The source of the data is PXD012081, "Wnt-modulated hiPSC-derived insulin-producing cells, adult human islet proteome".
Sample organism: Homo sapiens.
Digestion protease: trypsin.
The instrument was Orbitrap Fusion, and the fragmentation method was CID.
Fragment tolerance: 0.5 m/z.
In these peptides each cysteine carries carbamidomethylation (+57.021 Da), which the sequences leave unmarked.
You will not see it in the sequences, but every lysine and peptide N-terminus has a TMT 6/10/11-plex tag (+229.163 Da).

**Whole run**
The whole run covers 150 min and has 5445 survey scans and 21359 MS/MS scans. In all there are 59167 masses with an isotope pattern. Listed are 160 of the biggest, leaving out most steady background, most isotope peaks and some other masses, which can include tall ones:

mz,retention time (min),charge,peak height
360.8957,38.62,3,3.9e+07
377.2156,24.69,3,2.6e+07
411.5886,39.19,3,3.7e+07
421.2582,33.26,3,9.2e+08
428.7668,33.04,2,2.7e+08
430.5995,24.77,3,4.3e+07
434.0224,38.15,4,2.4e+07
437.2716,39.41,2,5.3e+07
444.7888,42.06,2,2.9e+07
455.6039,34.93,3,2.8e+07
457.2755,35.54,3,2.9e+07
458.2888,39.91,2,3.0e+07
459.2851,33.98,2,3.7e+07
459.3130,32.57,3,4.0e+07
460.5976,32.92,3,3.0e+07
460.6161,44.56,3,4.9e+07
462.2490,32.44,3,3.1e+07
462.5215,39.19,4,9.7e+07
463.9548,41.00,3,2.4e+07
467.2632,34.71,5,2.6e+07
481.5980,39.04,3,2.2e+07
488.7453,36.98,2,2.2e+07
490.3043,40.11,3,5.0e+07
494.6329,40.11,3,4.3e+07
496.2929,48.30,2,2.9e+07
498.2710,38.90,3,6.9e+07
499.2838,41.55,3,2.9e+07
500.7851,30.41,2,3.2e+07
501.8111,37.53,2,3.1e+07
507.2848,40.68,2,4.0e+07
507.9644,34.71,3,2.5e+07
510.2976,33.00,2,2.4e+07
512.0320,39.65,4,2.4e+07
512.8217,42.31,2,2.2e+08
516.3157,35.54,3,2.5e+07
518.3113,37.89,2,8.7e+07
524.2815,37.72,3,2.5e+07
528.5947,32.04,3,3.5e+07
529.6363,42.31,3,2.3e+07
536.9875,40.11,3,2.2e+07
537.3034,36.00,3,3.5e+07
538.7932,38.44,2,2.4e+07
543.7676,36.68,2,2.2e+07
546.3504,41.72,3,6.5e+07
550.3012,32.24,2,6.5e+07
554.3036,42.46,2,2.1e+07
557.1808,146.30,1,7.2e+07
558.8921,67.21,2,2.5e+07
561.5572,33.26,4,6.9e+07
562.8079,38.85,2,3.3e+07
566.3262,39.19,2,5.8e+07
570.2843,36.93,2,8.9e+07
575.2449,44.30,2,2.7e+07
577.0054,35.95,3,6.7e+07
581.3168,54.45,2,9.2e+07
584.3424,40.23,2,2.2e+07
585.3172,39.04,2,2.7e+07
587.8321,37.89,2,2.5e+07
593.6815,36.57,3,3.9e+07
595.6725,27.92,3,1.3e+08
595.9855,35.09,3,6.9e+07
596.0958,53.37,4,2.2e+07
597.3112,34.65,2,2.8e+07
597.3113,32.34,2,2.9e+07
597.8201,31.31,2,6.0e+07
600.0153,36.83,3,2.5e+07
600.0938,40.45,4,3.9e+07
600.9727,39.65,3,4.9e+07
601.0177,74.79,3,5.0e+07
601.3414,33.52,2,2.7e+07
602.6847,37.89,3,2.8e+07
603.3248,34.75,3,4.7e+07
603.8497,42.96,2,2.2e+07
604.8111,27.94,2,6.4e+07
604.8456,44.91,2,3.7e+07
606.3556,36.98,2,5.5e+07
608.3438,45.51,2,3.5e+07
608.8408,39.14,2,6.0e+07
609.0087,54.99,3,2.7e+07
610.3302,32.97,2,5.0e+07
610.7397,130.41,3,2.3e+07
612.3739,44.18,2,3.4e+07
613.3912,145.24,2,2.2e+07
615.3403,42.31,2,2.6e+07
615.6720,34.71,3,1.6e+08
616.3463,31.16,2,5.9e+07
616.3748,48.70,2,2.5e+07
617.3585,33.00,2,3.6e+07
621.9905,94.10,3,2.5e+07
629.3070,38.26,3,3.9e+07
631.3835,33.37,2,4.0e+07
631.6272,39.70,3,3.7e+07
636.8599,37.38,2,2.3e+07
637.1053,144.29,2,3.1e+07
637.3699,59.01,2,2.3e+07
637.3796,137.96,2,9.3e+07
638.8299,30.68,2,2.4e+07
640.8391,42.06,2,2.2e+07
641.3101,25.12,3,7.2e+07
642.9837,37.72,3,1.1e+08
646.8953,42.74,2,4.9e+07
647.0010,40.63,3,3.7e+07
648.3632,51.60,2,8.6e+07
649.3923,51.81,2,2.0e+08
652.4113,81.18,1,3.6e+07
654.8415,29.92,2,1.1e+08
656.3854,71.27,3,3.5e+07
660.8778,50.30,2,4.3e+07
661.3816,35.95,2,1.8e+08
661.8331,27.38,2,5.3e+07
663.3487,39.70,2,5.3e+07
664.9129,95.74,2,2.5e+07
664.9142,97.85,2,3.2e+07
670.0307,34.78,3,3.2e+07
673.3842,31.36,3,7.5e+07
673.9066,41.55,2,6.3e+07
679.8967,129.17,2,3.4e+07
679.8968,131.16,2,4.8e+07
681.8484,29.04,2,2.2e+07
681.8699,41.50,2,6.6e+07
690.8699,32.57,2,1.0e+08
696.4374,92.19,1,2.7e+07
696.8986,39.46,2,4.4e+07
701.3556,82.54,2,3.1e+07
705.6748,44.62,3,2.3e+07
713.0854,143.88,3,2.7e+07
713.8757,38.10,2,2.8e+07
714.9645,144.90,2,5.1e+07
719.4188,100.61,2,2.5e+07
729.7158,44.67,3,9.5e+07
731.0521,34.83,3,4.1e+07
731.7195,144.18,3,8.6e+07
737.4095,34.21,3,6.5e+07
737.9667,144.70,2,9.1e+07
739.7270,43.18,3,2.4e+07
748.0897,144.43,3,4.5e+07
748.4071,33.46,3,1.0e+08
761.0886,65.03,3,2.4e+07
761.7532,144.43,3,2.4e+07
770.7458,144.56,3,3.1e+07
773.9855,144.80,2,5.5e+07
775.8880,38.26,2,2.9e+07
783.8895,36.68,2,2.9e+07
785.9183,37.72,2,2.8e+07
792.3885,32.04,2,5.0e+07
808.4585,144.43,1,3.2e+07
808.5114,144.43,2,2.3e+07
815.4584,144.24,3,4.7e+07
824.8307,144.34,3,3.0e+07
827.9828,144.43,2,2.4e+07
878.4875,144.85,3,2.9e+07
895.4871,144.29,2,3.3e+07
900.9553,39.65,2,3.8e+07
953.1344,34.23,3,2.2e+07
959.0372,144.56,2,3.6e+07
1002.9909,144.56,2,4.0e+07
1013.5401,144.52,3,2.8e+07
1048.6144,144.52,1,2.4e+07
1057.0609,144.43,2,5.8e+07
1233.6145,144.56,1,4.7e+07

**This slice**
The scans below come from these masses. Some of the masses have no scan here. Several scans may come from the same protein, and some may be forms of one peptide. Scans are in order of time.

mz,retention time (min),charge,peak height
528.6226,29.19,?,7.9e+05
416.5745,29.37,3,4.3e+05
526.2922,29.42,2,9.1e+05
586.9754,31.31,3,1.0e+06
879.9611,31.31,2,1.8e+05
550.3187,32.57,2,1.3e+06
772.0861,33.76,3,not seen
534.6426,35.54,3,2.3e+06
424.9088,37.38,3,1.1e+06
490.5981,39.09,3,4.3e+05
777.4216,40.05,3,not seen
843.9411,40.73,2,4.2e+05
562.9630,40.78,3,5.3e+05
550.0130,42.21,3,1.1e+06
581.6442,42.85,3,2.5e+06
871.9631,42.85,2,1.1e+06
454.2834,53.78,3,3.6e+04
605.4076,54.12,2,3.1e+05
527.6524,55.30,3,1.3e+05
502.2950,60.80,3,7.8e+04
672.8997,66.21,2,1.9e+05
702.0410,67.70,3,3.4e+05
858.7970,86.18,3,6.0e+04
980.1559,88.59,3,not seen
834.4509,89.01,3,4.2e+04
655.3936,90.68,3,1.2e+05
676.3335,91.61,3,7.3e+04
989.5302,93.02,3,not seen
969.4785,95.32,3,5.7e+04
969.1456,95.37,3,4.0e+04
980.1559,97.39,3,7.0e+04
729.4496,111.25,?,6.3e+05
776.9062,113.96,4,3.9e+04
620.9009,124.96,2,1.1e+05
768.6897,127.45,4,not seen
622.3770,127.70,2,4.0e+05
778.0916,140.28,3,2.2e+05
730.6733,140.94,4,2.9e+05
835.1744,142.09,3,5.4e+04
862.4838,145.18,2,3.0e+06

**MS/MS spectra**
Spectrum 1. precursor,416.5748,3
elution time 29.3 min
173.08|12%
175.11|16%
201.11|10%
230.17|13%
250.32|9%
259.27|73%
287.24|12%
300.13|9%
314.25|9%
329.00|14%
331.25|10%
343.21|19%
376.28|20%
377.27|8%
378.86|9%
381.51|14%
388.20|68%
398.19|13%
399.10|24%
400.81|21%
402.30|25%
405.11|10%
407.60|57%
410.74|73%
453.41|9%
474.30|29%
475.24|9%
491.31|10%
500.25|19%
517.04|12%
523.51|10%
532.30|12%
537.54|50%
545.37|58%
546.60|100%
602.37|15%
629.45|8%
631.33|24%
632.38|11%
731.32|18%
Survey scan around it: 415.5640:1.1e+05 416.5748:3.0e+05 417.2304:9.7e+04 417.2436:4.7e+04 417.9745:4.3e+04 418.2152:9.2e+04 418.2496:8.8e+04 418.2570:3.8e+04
Marked peaks: 175.11 y1, 259.27 y4^2, 331.25 y2, 343.21 b1, 388.20 y6^2, 400.81 b5-H2O^2, 410.74 parent-H2O^3, 453.41 y7^2, 474.30 b2, 475.24 b2 iso1, 500.25 y4-NH3, 537.54 b7^2, 602.37 b3, 731.32 b4
Candidate: LMQESVRR (0.99)
From: DnaJ homolog subfamily C member 11 (DNAJC11, Q9NVH1)

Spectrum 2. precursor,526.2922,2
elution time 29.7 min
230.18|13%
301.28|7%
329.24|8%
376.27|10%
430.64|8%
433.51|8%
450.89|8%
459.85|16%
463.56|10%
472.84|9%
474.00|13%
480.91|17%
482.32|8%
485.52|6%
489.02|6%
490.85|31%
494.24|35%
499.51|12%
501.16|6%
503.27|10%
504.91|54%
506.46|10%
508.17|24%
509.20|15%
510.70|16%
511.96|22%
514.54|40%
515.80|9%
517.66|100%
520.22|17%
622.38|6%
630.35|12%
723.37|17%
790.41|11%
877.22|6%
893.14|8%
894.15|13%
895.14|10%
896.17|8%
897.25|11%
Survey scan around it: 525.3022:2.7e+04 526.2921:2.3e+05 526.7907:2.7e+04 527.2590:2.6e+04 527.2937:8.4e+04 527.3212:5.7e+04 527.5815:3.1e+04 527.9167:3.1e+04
Marked peaks: 301.28 a1, 329.24 b1, 517.66 parent-H2O^2, 622.38 y5, 630.35 b4, 723.37 y6, 790.41 b5, 877.22 b6
Candidate: VTSLCSR (0.99)
From: Nuclear pore complex protein Nup98-Nup96 (NUP98, P52948)

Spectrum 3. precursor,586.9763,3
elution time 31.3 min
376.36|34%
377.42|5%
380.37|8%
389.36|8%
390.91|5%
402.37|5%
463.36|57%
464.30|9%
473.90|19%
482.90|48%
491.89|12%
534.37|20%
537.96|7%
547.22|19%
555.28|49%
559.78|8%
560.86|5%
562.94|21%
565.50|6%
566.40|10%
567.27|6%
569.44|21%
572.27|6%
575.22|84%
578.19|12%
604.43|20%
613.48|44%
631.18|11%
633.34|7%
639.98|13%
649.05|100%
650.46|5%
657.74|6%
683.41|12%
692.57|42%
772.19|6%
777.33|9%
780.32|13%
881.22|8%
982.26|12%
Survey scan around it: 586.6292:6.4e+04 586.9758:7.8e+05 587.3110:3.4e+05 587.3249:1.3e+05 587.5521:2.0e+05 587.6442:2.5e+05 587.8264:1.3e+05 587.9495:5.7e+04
Marked peaks: 376.36 y1, 377.42 y1 iso1, 380.37 y5-H2O^2, 389.36 y5^2, 463.36 y2, 464.30 y2 iso1, 482.90 b6-H2O^2, 491.89 b6^2, 534.37 y3, 604.43 b8-H2O^2, 613.48 b8^2, 633.34 b3, 639.98 b9-H2O^2, 649.05 b9^2 or y4, 683.41 b10-H2O^2, 692.57 b10^2, 777.33 y5, 780.32 b4, 881.22 b5, 982.26 b6
Candidate: QQFM(+15.99)TTQDASK (0.99)
From: Secretagogin (SCGN, O76038)

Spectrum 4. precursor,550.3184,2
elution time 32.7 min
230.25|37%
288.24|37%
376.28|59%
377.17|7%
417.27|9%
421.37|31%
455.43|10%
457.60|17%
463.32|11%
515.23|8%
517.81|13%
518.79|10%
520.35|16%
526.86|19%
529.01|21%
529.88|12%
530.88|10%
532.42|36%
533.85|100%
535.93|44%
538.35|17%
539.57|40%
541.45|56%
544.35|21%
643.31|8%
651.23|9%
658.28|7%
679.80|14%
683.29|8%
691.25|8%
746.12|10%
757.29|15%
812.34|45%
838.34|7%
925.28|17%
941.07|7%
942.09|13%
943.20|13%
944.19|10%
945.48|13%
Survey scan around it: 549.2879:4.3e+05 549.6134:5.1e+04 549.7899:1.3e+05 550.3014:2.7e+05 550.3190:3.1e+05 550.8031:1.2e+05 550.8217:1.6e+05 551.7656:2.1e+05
Marked peaks: 288.24 y2, 417.27 y3, 541.45 parent-H2O^2, 643.31 y5, 683.29 b4, 812.34 b5
Candidate: VQPEELR (0.85)
From: Choline/ethanolamine kinase (CHKB, Q9Y259)

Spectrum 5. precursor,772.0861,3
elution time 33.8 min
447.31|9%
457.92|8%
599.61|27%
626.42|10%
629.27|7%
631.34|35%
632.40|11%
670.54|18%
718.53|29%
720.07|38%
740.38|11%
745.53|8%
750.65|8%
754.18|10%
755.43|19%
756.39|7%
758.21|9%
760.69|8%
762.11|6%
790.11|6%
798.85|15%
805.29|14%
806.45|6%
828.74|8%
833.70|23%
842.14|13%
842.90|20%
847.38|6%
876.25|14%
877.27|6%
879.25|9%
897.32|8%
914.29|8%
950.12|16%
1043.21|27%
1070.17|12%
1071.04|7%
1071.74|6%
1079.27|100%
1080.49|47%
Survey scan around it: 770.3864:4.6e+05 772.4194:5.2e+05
Marked peaks: 447.31 y2, 457.92 b7^2, 599.61 b10^2, 629.27 b5, 631.34 y4, 632.40 y4 iso1, 670.54 b12^2, 718.53 y5, 720.07 b13^2, 740.38 b6-H2O, 755.43 b14^2, 758.21 b6, 798.85 b15^2, 805.29 y6, 806.45 y6 iso1, 842.14 b16^2, 876.25 y7, 877.27 y7 iso1, 879.25 y16^2, 897.32 b7-NH3, 914.29 b7 or y17^2, 950.12 y18^2
Candidate: GEAAAERPGEAAVASSPSKA (0.99)
From: Myristoylated alanine-rich C-kinase substrate (MARCKS, P29966)

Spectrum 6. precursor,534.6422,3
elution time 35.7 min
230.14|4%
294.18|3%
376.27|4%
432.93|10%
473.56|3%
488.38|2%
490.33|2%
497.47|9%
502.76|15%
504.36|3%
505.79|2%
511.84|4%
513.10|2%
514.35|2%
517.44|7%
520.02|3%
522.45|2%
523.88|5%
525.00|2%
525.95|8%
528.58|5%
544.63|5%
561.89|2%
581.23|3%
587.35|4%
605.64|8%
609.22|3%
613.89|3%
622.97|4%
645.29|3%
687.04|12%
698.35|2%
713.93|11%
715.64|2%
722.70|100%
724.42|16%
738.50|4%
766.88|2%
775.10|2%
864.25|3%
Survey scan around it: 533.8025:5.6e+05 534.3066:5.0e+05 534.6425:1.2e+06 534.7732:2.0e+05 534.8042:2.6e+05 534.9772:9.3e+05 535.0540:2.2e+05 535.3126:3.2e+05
Marked peaks: 376.27 y1, 432.93 y3^2, 497.47 y4^2, 581.23 a3, 609.22 b3, 613.89 b6^2, 738.50 b4
Candidate: YSEEMKK (0.60)
From: Transcriptional activator protein Pur-alpha (PURA, Q00577), if the peptide is right

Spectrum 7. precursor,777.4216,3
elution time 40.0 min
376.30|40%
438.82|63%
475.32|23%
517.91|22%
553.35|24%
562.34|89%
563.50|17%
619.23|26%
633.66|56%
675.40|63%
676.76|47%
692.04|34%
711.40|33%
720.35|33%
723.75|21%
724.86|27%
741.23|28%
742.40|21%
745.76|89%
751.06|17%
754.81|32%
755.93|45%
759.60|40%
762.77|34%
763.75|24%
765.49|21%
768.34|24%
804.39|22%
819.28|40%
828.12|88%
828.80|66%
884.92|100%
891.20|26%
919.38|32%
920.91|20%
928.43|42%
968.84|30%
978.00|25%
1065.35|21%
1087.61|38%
Marked peaks: 376.30 y1, 438.82 b4^2, 475.32 y2, 517.91 b6^2, 553.35 b7^2, 562.34 y3, 563.50 y3 iso1, 633.66 b8^2, 675.40 y4, 676.76 b9^2, 720.35 b10^2, 804.39 y5, 828.80 y14^2 or b12^2, 884.92 b13^2, 928.43 b14^2, 978.00 b15^2, 1065.35 y8, 1087.61 b7-H2O
Candidate: KSSDASACSSSEISVK (0.99)
From: Isoform 5 of cAMP-dependent protein kinase catalytic subunit beta (PRKACB, P22694-5)

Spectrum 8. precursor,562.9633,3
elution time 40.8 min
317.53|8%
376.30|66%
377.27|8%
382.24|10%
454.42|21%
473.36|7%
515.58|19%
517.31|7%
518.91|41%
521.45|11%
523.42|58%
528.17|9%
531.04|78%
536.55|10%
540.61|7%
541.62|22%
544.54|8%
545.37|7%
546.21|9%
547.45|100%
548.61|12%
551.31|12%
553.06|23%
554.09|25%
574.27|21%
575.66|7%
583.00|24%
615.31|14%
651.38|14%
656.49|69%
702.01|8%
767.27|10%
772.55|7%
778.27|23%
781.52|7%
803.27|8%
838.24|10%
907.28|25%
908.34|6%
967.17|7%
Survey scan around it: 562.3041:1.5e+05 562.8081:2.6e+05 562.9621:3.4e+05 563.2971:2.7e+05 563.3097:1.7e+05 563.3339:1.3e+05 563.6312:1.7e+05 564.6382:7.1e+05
Marked peaks: 376.30 y1, 377.27 y1 iso1, 454.42 b5^2, 518.91 b6^2, 523.42 y2, 583.00 b7^2, 615.31 b3, 651.38 y3, 656.49 b8^2, 778.27 b4, 907.28 b5, 908.34 b5 iso1
Candidate: QQEYEEQFK (0.99)
From: PSME3-interacting protein (PSME3IP1, Q9GZU8)

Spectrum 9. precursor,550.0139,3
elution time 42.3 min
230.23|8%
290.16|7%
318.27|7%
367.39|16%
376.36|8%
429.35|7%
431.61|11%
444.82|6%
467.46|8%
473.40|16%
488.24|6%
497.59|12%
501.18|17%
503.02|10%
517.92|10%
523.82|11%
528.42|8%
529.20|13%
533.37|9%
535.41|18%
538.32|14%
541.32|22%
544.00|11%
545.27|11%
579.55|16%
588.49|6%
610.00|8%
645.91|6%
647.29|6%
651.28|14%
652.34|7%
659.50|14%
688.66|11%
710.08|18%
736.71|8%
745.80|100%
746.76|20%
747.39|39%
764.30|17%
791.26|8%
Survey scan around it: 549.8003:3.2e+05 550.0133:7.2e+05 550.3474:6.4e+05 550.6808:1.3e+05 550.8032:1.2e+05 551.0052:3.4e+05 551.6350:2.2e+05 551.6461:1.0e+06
Marked peaks: 367.39 y2^2, 376.36 y1, 467.46 y4^2, 503.02 y5^2, 545.27 b3, 610.00 y7^2, 659.50 y8^2
Candidate: TVDVAAEKK (0.90)
From: SAP domain-containing ribonucleoprotein (SARNP, P82979)

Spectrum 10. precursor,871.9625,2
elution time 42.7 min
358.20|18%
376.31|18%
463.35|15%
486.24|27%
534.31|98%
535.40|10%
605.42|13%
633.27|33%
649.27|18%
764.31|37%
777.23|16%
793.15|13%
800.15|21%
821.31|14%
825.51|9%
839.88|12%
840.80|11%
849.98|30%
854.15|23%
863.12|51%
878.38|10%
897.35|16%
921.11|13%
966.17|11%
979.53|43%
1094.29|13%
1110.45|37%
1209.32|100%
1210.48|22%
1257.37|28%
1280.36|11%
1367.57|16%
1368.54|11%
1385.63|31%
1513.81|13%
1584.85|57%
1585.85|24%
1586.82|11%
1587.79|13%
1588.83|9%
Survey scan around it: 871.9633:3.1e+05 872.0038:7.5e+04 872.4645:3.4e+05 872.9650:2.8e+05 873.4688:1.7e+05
Against scan 3, the neutral mass is about 16.00 Da lighter. Shared peaks include scan 3's b3, y1, y2, y3 and y5. Moved by the same mass: that scan's b4 to 764.31.
Marked peaks: 358.20 b1, 376.31 y1, 463.35 y2, 486.24 b2, 534.31 y3, 535.40 y3 iso1, 605.42 a3, 633.27 b3, 649.27 y4, 764.31 b4, 777.23 y5, 863.12 parent-H2O^2, 878.38 y6, 979.53 y7, 1110.45 y8, 1209.32 b8, 1210.48 b8 iso1, 1367.57 b10, 1385.63 y10
Candidate: QQFMTTQDASK (0.99)
From: Secretagogin (SCGN, O76038)

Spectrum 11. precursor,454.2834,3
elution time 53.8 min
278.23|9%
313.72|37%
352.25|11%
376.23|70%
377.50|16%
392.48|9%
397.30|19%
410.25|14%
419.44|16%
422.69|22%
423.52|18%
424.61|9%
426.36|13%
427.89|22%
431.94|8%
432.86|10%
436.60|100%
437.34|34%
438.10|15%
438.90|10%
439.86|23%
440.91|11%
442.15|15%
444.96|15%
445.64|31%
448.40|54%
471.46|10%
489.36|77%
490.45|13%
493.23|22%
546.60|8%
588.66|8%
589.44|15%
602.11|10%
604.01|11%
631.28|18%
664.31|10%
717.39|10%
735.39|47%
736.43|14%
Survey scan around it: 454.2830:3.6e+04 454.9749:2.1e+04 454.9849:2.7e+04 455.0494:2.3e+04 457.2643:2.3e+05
Marked peaks: 313.72 y3^2, 376.23 y1, 436.60 b6^2, 448.40 parent-H2O^3, 489.36 y2, 490.45 y2 iso1, 493.23 b7^2, 664.31 b4, 735.39 b5, 736.43 b5 iso1
Candidate: AYLSAHLK (0.99)
From: Integrator complex subunit 2 (INTS2, Q9H0H0)

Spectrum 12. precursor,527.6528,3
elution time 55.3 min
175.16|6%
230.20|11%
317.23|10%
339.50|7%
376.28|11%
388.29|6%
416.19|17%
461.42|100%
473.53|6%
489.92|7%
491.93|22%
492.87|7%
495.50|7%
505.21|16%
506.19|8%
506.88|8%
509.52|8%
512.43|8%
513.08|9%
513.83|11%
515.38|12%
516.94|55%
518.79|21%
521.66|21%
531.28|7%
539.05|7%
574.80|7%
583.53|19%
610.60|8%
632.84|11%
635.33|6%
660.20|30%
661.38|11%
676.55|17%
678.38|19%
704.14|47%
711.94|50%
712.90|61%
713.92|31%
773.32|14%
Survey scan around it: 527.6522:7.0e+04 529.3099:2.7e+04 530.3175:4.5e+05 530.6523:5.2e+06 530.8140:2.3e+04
Marked peaks: 175.16 y1, 317.23 b1, 388.29 a2, 416.19 b2, 461.42 y5^2, 513.08 b3-H2O, 521.66 parent-H2O^3, 531.28 b3, 583.53 y7^2, 632.84 y8^2, 660.20 b4, 661.38 b4 iso1, 678.38 y3-NH3, 704.14 b8^2, 773.32 b5
Candidate: SVN(+0.98)ELIYKR (0.98)
From: Large ribosomal subunit protein uL30 (RPL7, P18124)

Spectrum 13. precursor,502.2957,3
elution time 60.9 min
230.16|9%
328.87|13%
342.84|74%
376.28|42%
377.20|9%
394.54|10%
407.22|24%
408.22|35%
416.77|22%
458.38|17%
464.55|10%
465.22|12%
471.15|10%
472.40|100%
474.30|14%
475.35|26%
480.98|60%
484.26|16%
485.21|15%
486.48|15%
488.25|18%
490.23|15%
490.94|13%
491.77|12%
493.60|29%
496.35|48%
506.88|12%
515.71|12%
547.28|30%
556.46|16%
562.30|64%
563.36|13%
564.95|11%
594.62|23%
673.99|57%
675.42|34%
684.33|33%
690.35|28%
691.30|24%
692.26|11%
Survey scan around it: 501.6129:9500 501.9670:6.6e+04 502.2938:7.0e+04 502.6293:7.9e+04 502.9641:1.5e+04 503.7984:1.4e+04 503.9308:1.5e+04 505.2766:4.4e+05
Marked peaks: 342.84 b4^2, 376.28 y1, 377.20 y1 iso1, 408.22 b5^2, 472.40 b6^2, 475.35 y2, 496.35 parent-H2O^3, 506.88 b7-H2O^2, 515.71 b7^2, 547.28 b3, 562.30 y3, 563.36 y3 iso1, 684.33 b4, 690.35 y4
Candidate: AVFHMQSVK (0.99)
From: RING finger protein unkempt homolog (UNK, Q9C0B0)

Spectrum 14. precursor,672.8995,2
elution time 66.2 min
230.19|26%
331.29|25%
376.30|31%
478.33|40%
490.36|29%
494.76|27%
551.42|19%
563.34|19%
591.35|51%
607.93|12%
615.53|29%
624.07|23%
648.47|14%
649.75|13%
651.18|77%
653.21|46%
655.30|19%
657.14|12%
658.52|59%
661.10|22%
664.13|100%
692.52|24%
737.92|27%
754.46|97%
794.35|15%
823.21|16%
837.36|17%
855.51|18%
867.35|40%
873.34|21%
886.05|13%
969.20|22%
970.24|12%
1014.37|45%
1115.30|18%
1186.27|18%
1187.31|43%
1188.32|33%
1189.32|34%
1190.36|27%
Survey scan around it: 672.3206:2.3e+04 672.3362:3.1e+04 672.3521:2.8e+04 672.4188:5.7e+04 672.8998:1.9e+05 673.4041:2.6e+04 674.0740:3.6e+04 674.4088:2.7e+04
Marked peaks: 331.29 b1, 376.30 y1, 478.33 b2, 490.36 y2, 563.34 a3, 591.35 b3, 653.21 y3, 664.13 parent-H2O^2, 692.52 b4, 754.46 y4, 837.36 b5-H2O, 855.51 b5, 867.35 y5, 1014.37 y6
Candidate: TFITYNK (0.99)
From: VPS10 domain-containing receptor SorCS1 (SORCS1, Q8WY21)

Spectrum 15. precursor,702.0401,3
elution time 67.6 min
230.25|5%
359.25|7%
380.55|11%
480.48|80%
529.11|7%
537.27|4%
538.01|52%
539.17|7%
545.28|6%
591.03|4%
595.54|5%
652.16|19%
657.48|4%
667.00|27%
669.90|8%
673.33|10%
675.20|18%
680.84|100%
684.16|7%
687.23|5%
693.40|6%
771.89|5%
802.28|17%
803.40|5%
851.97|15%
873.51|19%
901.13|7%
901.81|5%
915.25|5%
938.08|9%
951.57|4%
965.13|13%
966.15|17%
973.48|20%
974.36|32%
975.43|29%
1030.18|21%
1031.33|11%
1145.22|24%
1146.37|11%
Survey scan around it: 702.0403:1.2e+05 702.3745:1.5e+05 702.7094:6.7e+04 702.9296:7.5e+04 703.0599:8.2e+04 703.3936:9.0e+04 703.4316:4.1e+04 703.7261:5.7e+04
Marked peaks: 380.55 y4^2, 480.48 y6^2, 538.01 y7^2, 545.28 b2, 595.54 y8^2, 652.16 y9^2, 673.33 b9^2 or b3, 802.28 b4, 803.40 b4 iso1, 851.97 b10^2, 873.51 y12^2, 915.25 b5, 965.13 b12^2, 1030.18 b6, 1031.33 b6 iso1, 1145.22 b7, 1146.37 b7 iso1
Candidate: EWQELDDAEKVQR (0.99)
From: 26S proteasome non-ATPase regulatory subunit 2 (PSMD2, Q13200)

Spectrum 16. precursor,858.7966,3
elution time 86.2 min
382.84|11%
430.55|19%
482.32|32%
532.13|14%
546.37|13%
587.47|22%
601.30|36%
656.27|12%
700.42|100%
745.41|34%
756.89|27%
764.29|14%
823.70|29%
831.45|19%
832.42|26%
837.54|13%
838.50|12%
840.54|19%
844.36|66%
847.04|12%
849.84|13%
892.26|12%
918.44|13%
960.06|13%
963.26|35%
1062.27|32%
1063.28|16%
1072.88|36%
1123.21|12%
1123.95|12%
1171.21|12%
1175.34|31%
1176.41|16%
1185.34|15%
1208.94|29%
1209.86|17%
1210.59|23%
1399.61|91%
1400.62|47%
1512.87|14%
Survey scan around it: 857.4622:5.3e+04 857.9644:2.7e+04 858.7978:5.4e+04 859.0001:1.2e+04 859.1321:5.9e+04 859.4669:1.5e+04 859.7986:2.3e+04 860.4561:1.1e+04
Marked peaks: 382.84 b5^2, 482.32 b7^2, 601.30 b4, 656.27 y6, 700.42 y10^2, 756.89 y11^2, 764.29 b5, 892.26 b6, 960.06 b13^2, 963.26 b7, 1062.27 b8, 1063.28 b8 iso1, 1072.88 b15^2, 1123.21 y18^2, 1175.34 b9, 1176.41 b9 iso1, 1399.61 y10, 1400.62 y10 iso1, 1512.87 y11
Candidate: VGTNYQAVIPECKPESPAR (0.99)
From: REST corepressor 2 (RCOR2, Q8IZ40)

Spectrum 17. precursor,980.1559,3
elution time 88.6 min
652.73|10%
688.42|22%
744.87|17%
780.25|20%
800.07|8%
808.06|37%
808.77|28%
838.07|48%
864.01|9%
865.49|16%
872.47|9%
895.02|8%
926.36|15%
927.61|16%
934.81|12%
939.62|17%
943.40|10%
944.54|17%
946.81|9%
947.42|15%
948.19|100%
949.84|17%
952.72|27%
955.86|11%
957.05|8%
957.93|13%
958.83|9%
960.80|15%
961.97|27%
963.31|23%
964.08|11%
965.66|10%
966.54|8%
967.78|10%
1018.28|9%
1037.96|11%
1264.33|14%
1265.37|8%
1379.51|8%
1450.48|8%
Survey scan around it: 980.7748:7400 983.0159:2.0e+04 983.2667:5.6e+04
Marked peaks: 688.42 b9^2, 744.87 b10^2, 838.07 b12^2, 963.31 y8, 1037.96 b16^2, 1379.51 y12, 1450.48 y13
Candidate: AMAKDEEAALADGEDVPYENSVR (0.90)
From: Serine/threonine-protein kinase SMG1 (SMG1, Q96Q15)

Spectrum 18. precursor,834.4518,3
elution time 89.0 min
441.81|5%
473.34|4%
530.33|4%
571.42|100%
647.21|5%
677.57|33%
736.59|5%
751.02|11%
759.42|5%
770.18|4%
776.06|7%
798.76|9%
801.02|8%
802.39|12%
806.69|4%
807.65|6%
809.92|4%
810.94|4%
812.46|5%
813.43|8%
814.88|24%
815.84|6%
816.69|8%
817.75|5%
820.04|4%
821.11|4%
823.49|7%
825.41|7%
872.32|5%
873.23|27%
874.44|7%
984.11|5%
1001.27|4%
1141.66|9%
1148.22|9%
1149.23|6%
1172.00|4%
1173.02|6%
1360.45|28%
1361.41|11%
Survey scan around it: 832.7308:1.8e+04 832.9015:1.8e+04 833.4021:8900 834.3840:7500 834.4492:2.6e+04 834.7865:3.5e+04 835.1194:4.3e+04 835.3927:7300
Marked peaks: 441.81 b4^2, 571.42 b7^2, 647.21 y7, 677.57 b9^2, 751.02 b10^2, 776.06 y8, 814.88 b11^2, 873.23 y9, 1001.27 y10, 1141.66 b7, 1148.22 y11, 1149.23 y11 iso1, 1360.45 y13, 1361.41 y13 iso1
Candidate: VKPVGSDPDFQPELSGAGSR (0.90)
From: Thioredoxin-like protein 1 (TXNL1, O43396)

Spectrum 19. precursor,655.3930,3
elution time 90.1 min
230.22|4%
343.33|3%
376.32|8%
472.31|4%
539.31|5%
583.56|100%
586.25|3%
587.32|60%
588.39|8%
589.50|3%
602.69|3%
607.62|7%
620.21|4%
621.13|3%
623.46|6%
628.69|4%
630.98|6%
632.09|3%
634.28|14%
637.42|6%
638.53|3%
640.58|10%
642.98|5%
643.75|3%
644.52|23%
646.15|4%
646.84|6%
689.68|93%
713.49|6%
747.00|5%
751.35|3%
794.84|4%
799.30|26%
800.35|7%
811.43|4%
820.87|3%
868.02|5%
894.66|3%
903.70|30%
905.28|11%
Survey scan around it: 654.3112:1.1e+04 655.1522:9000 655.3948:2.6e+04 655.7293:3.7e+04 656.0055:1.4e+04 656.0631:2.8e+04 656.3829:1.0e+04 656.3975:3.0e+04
Marked peaks: 343.33 b1, 376.32 y1, 472.31 b2, 539.31 y2, 583.56 y6^2, 587.32 b3, 588.39 b3 iso1, 634.28 y3-H2O, 640.58 y7^2, 689.68 y8^2, 713.49 b9^2, 747.00 y9^2, 799.30 b5, 800.35 b5 iso1, 811.43 y10^2
Candidate: LEDPDGKVLYK (0.99)
From: Transmembrane emp24 domain-containing protein 7 (TMED7, Q9Y3B3) (or a close relative)

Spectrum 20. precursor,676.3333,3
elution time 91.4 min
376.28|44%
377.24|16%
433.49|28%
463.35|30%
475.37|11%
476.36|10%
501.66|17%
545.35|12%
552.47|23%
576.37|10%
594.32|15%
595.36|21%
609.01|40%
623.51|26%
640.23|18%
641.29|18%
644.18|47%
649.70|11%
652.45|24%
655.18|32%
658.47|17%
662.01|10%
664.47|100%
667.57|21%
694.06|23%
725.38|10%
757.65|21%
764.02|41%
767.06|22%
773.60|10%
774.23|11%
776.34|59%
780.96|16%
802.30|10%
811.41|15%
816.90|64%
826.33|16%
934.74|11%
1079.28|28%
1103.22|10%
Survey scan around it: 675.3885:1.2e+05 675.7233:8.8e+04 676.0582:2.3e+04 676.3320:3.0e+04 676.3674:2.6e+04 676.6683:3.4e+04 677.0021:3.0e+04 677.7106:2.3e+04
Marked peaks: 376.28 y1, 377.24 y1 iso1, 463.35 y2, 552.47 b7^2, 609.01 y8^2 or b8^2, 623.51 y3, 652.45 y9^2 or b9^2, 694.06 b10-H2O^2, 811.41 y5 or b5, 826.33 b12^2
Candidate: AEMYSEYLSTCSK (0.99)
From: AT-rich interactive domain-containing protein 2 (ARID2, Q68CP9)

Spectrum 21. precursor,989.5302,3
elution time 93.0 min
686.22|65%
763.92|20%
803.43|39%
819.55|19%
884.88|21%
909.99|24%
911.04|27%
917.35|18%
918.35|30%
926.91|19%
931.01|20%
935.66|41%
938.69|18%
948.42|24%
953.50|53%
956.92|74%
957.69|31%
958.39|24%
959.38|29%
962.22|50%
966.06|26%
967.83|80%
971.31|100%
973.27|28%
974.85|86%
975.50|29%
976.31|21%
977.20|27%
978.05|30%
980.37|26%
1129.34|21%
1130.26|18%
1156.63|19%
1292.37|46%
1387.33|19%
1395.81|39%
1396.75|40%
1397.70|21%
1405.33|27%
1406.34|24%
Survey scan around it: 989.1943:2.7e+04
Marked peaks: no ion series assigned
Candidate: no peptide assigned

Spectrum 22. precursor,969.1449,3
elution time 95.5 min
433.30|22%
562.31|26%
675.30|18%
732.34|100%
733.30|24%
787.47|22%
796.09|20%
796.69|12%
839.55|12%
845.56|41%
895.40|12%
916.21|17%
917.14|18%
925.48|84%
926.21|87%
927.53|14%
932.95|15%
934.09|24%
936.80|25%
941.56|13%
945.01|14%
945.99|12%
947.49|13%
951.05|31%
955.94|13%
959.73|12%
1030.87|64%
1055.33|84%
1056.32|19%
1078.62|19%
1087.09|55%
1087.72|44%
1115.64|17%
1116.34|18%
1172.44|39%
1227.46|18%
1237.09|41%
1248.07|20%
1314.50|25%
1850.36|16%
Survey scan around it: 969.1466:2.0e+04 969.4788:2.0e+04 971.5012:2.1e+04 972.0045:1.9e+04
Marked peaks: 433.30 y2, 562.31 y3, 675.30 y4, 732.34 y5, 733.30 y5 iso1, 787.47 b13-H2O^2, 796.09 b13^2, 839.55 b14^2, 845.56 y6, 917.14 b16-H2O^2 or b16-NH3^2, 926.21 b16^2, 941.56 y7-NH3, 1030.87 b18^2, 1055.33 y8, 1056.32 y8 iso1, 1078.62 b19-H2O^2, 1087.09 b19^2, 1116.34 b20^2, 1172.44 b21^2, 1227.46 y10, 1237.09 b22^2, 1314.50 y11
Candidate: HGSGADSDYENTQSGDPLLGLEGK (0.90)
From: ARF GTPase-activating protein GIT1 (GIT1, Q9Y2X7)

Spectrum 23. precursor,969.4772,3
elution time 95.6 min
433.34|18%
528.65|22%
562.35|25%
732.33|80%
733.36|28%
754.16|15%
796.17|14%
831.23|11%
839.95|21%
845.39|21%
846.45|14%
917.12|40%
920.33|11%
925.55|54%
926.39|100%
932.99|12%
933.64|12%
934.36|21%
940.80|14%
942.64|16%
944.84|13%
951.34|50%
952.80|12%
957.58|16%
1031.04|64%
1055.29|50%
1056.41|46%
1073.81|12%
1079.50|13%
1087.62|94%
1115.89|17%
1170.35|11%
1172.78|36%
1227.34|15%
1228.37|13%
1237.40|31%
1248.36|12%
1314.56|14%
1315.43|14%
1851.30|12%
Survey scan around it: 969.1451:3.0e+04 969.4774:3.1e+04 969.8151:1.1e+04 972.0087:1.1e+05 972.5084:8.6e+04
Marked peaks: 433.34 y2, 528.65 y8^2, 562.35 y3, 732.33 y5, 733.36 y5 iso1, 754.16 b6, 796.17 b13^2, 831.23 b14-NH3^2 or b14-H2O^2, 839.95 b14^2, 845.39 y6, 846.45 y6 iso1, 917.12 b16-H2O^2 or b16-NH3^2, 925.55 b16^2, 1031.04 b18^2, 1055.29 y8, 1087.62 b19^2, 1115.89 b20^2, 1170.35 y9, 1172.78 b21^2, 1227.34 y10, 1228.37 y10 iso1, 1237.40 b22^2, 1248.36 b10, 1314.56 y11, 1315.43 y11 iso1
Candidate: HGSGADSDYENTQSGDPLLGLEGK with an M+1 precursor (0.85)
From: ARF GTPase-activating protein GIT1 (GIT1, Q9Y2X7)

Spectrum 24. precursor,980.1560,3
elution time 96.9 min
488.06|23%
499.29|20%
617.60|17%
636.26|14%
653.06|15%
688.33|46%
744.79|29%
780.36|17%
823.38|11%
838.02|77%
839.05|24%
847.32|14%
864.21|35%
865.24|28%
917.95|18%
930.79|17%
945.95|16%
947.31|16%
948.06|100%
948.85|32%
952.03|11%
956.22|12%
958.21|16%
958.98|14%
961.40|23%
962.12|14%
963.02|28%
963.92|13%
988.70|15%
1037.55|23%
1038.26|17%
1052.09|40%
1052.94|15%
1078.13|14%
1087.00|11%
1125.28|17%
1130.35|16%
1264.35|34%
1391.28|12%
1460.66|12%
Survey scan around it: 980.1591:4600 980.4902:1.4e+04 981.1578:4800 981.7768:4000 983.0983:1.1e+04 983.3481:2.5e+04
Same precursor as scan 17, but 8 min later. Recurring here: that scan's b9^2, b10^2, b12^2 and b16^2.
Marked peaks: 488.06 b5^2, 653.06 b8^2, 688.33 b9^2, 744.79 b10^2, 780.36 b11^2, 838.02 b12^2, 864.21 y7, 917.95 y17^2, 930.79 b14^2, 947.31 a5, 988.70 b15^2, 1038.26 b16^2, 1087.00 b17^2, 1264.35 y11, 1460.66 a10
Candidate: AMAKDEEAALADGEDVPYENSVR (0.99)
From: Serine/threonine-protein kinase SMG1 (SMG1, Q96Q15)

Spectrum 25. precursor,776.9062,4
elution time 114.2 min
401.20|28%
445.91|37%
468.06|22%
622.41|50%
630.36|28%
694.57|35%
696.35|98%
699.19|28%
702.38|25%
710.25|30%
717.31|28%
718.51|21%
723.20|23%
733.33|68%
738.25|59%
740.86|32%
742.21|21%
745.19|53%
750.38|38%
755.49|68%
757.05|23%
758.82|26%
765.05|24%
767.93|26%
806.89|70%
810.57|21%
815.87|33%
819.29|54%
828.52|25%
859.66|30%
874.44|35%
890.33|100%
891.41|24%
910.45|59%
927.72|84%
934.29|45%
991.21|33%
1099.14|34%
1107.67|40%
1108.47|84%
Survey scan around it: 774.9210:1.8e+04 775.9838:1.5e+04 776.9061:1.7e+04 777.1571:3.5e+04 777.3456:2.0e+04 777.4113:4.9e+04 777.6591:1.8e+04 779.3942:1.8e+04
Marked peaks: 468.06 y4, 622.41 y6, 630.36 b12^2, 702.38 b5-H2O, 723.20 y7, 758.82 y18^2, 815.87 y20^2, 819.29 b6, 859.66 y21^2, 890.33 b7, 891.41 b7 iso1, 934.29 y10, 991.21 y11, 1108.47 y28^2
Candidate: AGFQSVAPSGGAGASGGAGAAAALGPGGTPGPPVR (0.90)
From: SWI/SNF-related matrix-associated actin-dependent regulator of chromatin subfamily D member 1 (SMARCD1, Q96GM5)

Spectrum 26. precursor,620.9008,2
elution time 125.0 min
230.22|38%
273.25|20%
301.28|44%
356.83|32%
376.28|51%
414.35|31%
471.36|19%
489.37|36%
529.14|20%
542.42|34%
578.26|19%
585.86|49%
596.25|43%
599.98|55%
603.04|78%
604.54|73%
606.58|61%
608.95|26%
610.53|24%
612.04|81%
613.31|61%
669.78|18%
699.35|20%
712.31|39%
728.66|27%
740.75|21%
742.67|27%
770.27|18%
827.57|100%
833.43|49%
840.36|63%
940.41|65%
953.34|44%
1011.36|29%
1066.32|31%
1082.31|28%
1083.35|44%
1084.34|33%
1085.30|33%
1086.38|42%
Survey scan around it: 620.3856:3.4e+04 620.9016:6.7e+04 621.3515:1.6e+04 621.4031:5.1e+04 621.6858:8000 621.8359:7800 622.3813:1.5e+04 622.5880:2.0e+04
Marked peaks: 273.25 a1, 301.28 b1, 414.35 b2 or y8^2, 471.36 b3, 529.14 y4, 542.42 b4, 612.04 parent-H2O^2, 613.31 b5, 699.35 y6, 712.31 b6, 770.27 y7, 827.57 y8, 840.36 b7, 940.41 y9, 953.34 b8
Candidate: ALGAAVQLLR (0.99)
From: Rho guanine nucleotide exchange factor 40 (ARHGEF40, Q8TER5)

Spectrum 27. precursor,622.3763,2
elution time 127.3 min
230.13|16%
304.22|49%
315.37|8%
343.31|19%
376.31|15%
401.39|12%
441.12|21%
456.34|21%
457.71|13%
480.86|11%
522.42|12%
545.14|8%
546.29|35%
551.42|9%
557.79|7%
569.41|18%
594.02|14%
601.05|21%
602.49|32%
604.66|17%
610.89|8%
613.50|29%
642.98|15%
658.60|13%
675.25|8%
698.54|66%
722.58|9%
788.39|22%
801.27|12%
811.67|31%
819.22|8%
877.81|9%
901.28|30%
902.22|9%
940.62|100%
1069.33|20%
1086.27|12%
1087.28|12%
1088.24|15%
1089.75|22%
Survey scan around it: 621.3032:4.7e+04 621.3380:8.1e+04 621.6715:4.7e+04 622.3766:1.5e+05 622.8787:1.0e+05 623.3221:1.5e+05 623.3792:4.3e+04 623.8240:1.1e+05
Marked peaks: 304.22 y2, 315.37 a1, 343.31 b1, 456.34 b2, 546.29 y4, 551.42 b3-H2O, 569.41 b3, 613.50 parent-H2O^2, 675.25 y5, 698.54 b4, 788.39 y6, 811.67 b5, 901.28 y7, 902.22 y7 iso1, 940.62 b6
Candidate: LLLELEER (0.99)
From: Zinc finger protein 219 (ZNF219, Q9P2Y4)

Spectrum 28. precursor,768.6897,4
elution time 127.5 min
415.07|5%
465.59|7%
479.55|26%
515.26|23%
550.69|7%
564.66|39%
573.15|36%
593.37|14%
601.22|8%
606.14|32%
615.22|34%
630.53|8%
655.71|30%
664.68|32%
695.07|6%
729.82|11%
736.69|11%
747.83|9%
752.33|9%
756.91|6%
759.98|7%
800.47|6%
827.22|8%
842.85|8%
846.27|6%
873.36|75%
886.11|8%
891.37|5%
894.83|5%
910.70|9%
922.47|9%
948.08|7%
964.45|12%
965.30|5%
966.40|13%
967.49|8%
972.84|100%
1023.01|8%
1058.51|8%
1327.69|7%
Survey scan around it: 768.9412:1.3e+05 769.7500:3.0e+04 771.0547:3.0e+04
Marked peaks: 415.07 b3^2, 479.55 b4^2, 515.26 b5^2, 564.66 b6^2, 573.15 y7^2, 615.22 b7^2, 630.53 y8^2, 664.68 b8^2, 695.07 y9^2, 800.47 a3, 873.36 y12^2, 886.11 b17^3, 910.70 y19^3, 922.47 y13^2, 972.84 y14^2, 1023.01 y15^2, 1058.51 y16^2, 1327.69 b8
Candidate: LKQEAVTVPVCEDQLKEIER (0.99)
From: Serine/threonine-protein kinase SMG1 (SMG1, Q96Q15)

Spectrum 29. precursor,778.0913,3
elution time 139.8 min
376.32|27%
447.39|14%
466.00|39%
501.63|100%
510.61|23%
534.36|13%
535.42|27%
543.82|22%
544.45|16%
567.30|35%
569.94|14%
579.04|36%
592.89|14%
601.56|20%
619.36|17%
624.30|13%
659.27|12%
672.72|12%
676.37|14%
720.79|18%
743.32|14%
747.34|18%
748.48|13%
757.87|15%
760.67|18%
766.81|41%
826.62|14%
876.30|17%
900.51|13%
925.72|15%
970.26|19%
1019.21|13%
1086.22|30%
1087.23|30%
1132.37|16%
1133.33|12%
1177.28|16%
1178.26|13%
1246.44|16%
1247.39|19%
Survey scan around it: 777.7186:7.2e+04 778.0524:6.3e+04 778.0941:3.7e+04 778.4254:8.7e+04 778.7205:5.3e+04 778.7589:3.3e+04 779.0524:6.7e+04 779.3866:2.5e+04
Marked peaks: 376.32 y1, 510.61 b8^2, 543.82 y7^2, 567.30 b9^2, 619.36 y3, 672.72 b11^2, 743.32 y11^2, 747.34 y4, 876.30 y5, 1019.21 b8, 1086.22 y7, 1132.37 b9, 1133.33 b9 iso1, 1246.44 b10
Candidate: SSVCLATALNPIEQDQK (0.99)
From: Serine/threonine-protein kinase SMG1 (SMG1, Q96Q15)

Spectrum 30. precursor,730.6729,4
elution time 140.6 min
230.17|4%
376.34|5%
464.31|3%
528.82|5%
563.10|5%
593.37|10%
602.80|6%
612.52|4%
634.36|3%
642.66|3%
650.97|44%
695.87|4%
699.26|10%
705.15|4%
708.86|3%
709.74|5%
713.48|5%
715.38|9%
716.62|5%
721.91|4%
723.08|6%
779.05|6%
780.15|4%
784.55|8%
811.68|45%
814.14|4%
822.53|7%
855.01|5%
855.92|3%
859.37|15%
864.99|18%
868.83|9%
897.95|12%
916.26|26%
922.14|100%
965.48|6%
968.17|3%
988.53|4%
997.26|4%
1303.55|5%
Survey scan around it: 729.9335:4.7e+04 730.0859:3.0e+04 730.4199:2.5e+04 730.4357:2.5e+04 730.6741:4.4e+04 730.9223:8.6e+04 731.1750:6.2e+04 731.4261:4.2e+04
Marked peaks: 376.34 y1, 464.31 b4^2, 593.37 b6^2 or y8-H2O^2, 699.26 y4-NH3, 713.48 b9-H2O^2, 779.05 b10^2, 859.37 b11^2 or y13-H2O^2, 868.83 y13^2, 997.26 y15^2
Candidate: VQLKQEDGSLCLVQFPSRK (0.99)
From: Signal recognition particle 19 kDa protein (SRP19, P09132)

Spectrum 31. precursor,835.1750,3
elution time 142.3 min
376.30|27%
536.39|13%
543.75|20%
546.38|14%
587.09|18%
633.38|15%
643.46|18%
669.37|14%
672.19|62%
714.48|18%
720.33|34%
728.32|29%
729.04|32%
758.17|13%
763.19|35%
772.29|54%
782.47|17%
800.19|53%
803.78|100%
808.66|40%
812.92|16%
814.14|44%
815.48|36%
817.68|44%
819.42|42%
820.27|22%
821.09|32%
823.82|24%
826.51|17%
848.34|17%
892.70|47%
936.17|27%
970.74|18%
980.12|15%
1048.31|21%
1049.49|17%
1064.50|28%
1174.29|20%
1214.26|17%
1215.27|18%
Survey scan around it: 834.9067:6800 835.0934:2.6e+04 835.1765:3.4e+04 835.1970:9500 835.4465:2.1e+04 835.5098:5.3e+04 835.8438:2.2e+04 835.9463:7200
Marked peaks: 376.30 y1, 543.75 b5^2, 546.38 y3, 587.09 b6^2, 633.38 y4, 643.46 b7^2, 672.19 b8^2, 720.33 y5, 728.32 b9^2, 772.29 b10^2, 815.48 a3, 819.42 b11-H2O^2, 826.51 b3-NH3, 848.34 y6, 892.70 b12^2, 936.17 b13^2, 970.74 b14-H2O^2, 1048.31 y8, 1049.49 y8 iso1, 1064.50 b16^2
Candidate: QKQLESLGISLQSSGIK (0.99)
From: Kinesin-like protein KIF13B (KIF13B, Q9NQT8)

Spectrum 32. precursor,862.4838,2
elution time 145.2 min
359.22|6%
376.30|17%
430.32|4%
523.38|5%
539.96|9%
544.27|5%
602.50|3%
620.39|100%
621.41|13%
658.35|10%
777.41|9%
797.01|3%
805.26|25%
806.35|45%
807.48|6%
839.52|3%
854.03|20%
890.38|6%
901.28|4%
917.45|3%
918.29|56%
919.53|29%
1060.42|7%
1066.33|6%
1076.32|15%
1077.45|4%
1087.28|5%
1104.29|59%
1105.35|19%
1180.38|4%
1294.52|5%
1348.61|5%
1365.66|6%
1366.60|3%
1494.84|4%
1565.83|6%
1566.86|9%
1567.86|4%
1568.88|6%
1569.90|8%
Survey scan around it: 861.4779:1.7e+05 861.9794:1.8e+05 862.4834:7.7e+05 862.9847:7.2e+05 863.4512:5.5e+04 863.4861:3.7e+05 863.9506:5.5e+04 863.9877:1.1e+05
Marked peaks: 376.30 y1, 430.32 b2, 523.38 y2, 544.27 b3, 602.50 y3-H2O, 620.39 y3, 621.41 y3 iso1, 658.35 b4, 777.41 a5, 805.26 b5, 806.35 y4, 807.48 y4 iso1, 890.38 a6, 918.29 b6, 1087.28 b7-NH3, 1104.29 b7, 1105.35 b7 iso1, 1294.52 y8, 1365.66 y9, 1366.60 y9 iso1
Candidate: EANNFLWPFK (0.99)
From: Large ribosomal subunit protein uL30 (RPL7, P18124)

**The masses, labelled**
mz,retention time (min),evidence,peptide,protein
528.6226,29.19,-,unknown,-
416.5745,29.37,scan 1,LMQESVRR,DNAJC11
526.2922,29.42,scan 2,VTSLCSR,NUP98
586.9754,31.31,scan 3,QQFM(+15.99)TTQDASK,SCGN
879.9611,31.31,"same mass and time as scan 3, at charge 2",QQFM(+15.99)TTQDASK,SCGN
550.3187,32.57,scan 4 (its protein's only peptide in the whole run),VQPEELR,CHKB (rests on one peptide)
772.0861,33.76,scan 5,GEAAAERPGEAAVASSPSKA,MARCKS
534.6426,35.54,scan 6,YSEEMKK (uncertain),"PURA, if the peptide is right"
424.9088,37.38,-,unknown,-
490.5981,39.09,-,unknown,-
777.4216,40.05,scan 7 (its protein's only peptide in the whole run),KSSDASACSSSEISVK,PRKACB (rests on one peptide)
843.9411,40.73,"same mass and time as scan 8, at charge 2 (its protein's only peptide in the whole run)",QQEYEEQFK,PSME3IP1 (rests on one peptide)
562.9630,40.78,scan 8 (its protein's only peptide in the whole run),QQEYEEQFK,PSME3IP1 (rests on one peptide)
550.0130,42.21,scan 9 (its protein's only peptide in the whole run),TVDVAAEKK,SARNP (rests on one peptide)
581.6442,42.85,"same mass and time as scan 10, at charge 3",QQFMTTQDASK,SCGN
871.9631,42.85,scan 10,QQFMTTQDASK,SCGN
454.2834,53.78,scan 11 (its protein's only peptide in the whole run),AYLSAHLK,INTS2 (rests on one peptide)
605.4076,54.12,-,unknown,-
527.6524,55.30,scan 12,SVN(+0.98)ELIYKR,RPL7
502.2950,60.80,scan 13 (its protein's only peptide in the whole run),AVFHMQSVK,UNK (rests on one peptide)
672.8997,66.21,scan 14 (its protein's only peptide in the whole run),TFITYNK,SORCS1 (rests on one peptide)
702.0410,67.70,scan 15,EWQELDDAEKVQR,PSMD2
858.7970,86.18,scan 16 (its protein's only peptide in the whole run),VGTNYQAVIPECKPESPAR,RCOR2 (rests on one peptide)
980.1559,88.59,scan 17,AMAKDEEAALADGEDVPYENSVR,SMG1
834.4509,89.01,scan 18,VKPVGSDPDFQPELSGAGSR,TXNL1
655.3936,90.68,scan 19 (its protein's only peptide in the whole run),LEDPDGKVLYK,TMED7 (or a close relative) (rests on one peptide)
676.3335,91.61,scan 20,AEMYSEYLSTCSK,ARID2
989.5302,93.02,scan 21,unknown,-
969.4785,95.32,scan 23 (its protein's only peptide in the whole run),HGSGADSDYENTQSGDPLLGLEGK with an M+1 precursor,GIT1 (rests on one peptide)
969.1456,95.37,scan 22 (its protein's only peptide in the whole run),HGSGADSDYENTQSGDPLLGLEGK,GIT1 (rests on one peptide)
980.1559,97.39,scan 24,AMAKDEEAALADGEDVPYENSVR,SMG1
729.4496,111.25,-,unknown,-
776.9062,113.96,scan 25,AGFQSVAPSGGAGASGGAGAAAALGPGGTPGPPVR,SMARCD1
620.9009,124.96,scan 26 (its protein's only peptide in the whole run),ALGAAVQLLR,ARHGEF40 (rests on one peptide)
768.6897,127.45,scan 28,LKQEAVTVPVCEDQLKEIER,SMG1
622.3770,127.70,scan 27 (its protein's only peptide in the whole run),LLLELEER,ZNF219 (rests on one peptide)
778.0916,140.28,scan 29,SSVCLATALNPIEQDQK,SMG1
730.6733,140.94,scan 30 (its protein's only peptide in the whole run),VQLKQEDGSLCLVQFPSRK,SRP19 (rests on one peptide)
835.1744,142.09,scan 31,QKQLESLGISLQSSGIK,KIF13B
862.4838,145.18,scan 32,EANNFLWPFK,RPL7

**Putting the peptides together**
- Scans 12 and 32: 2 peptides of Large ribosomal subunit protein uL30 (RPL7, P18124). These scans cover residues 149-157 and 203-212 of its 248 residues.
- Scans 17, 24, 28 and 29: 3 peptides of Serine/threonine-protein kinase SMG1 (SMG1, Q96Q15). These scans cover residues 1296-1312, 2728-2747 and 3431-3453 of its 3661 residues.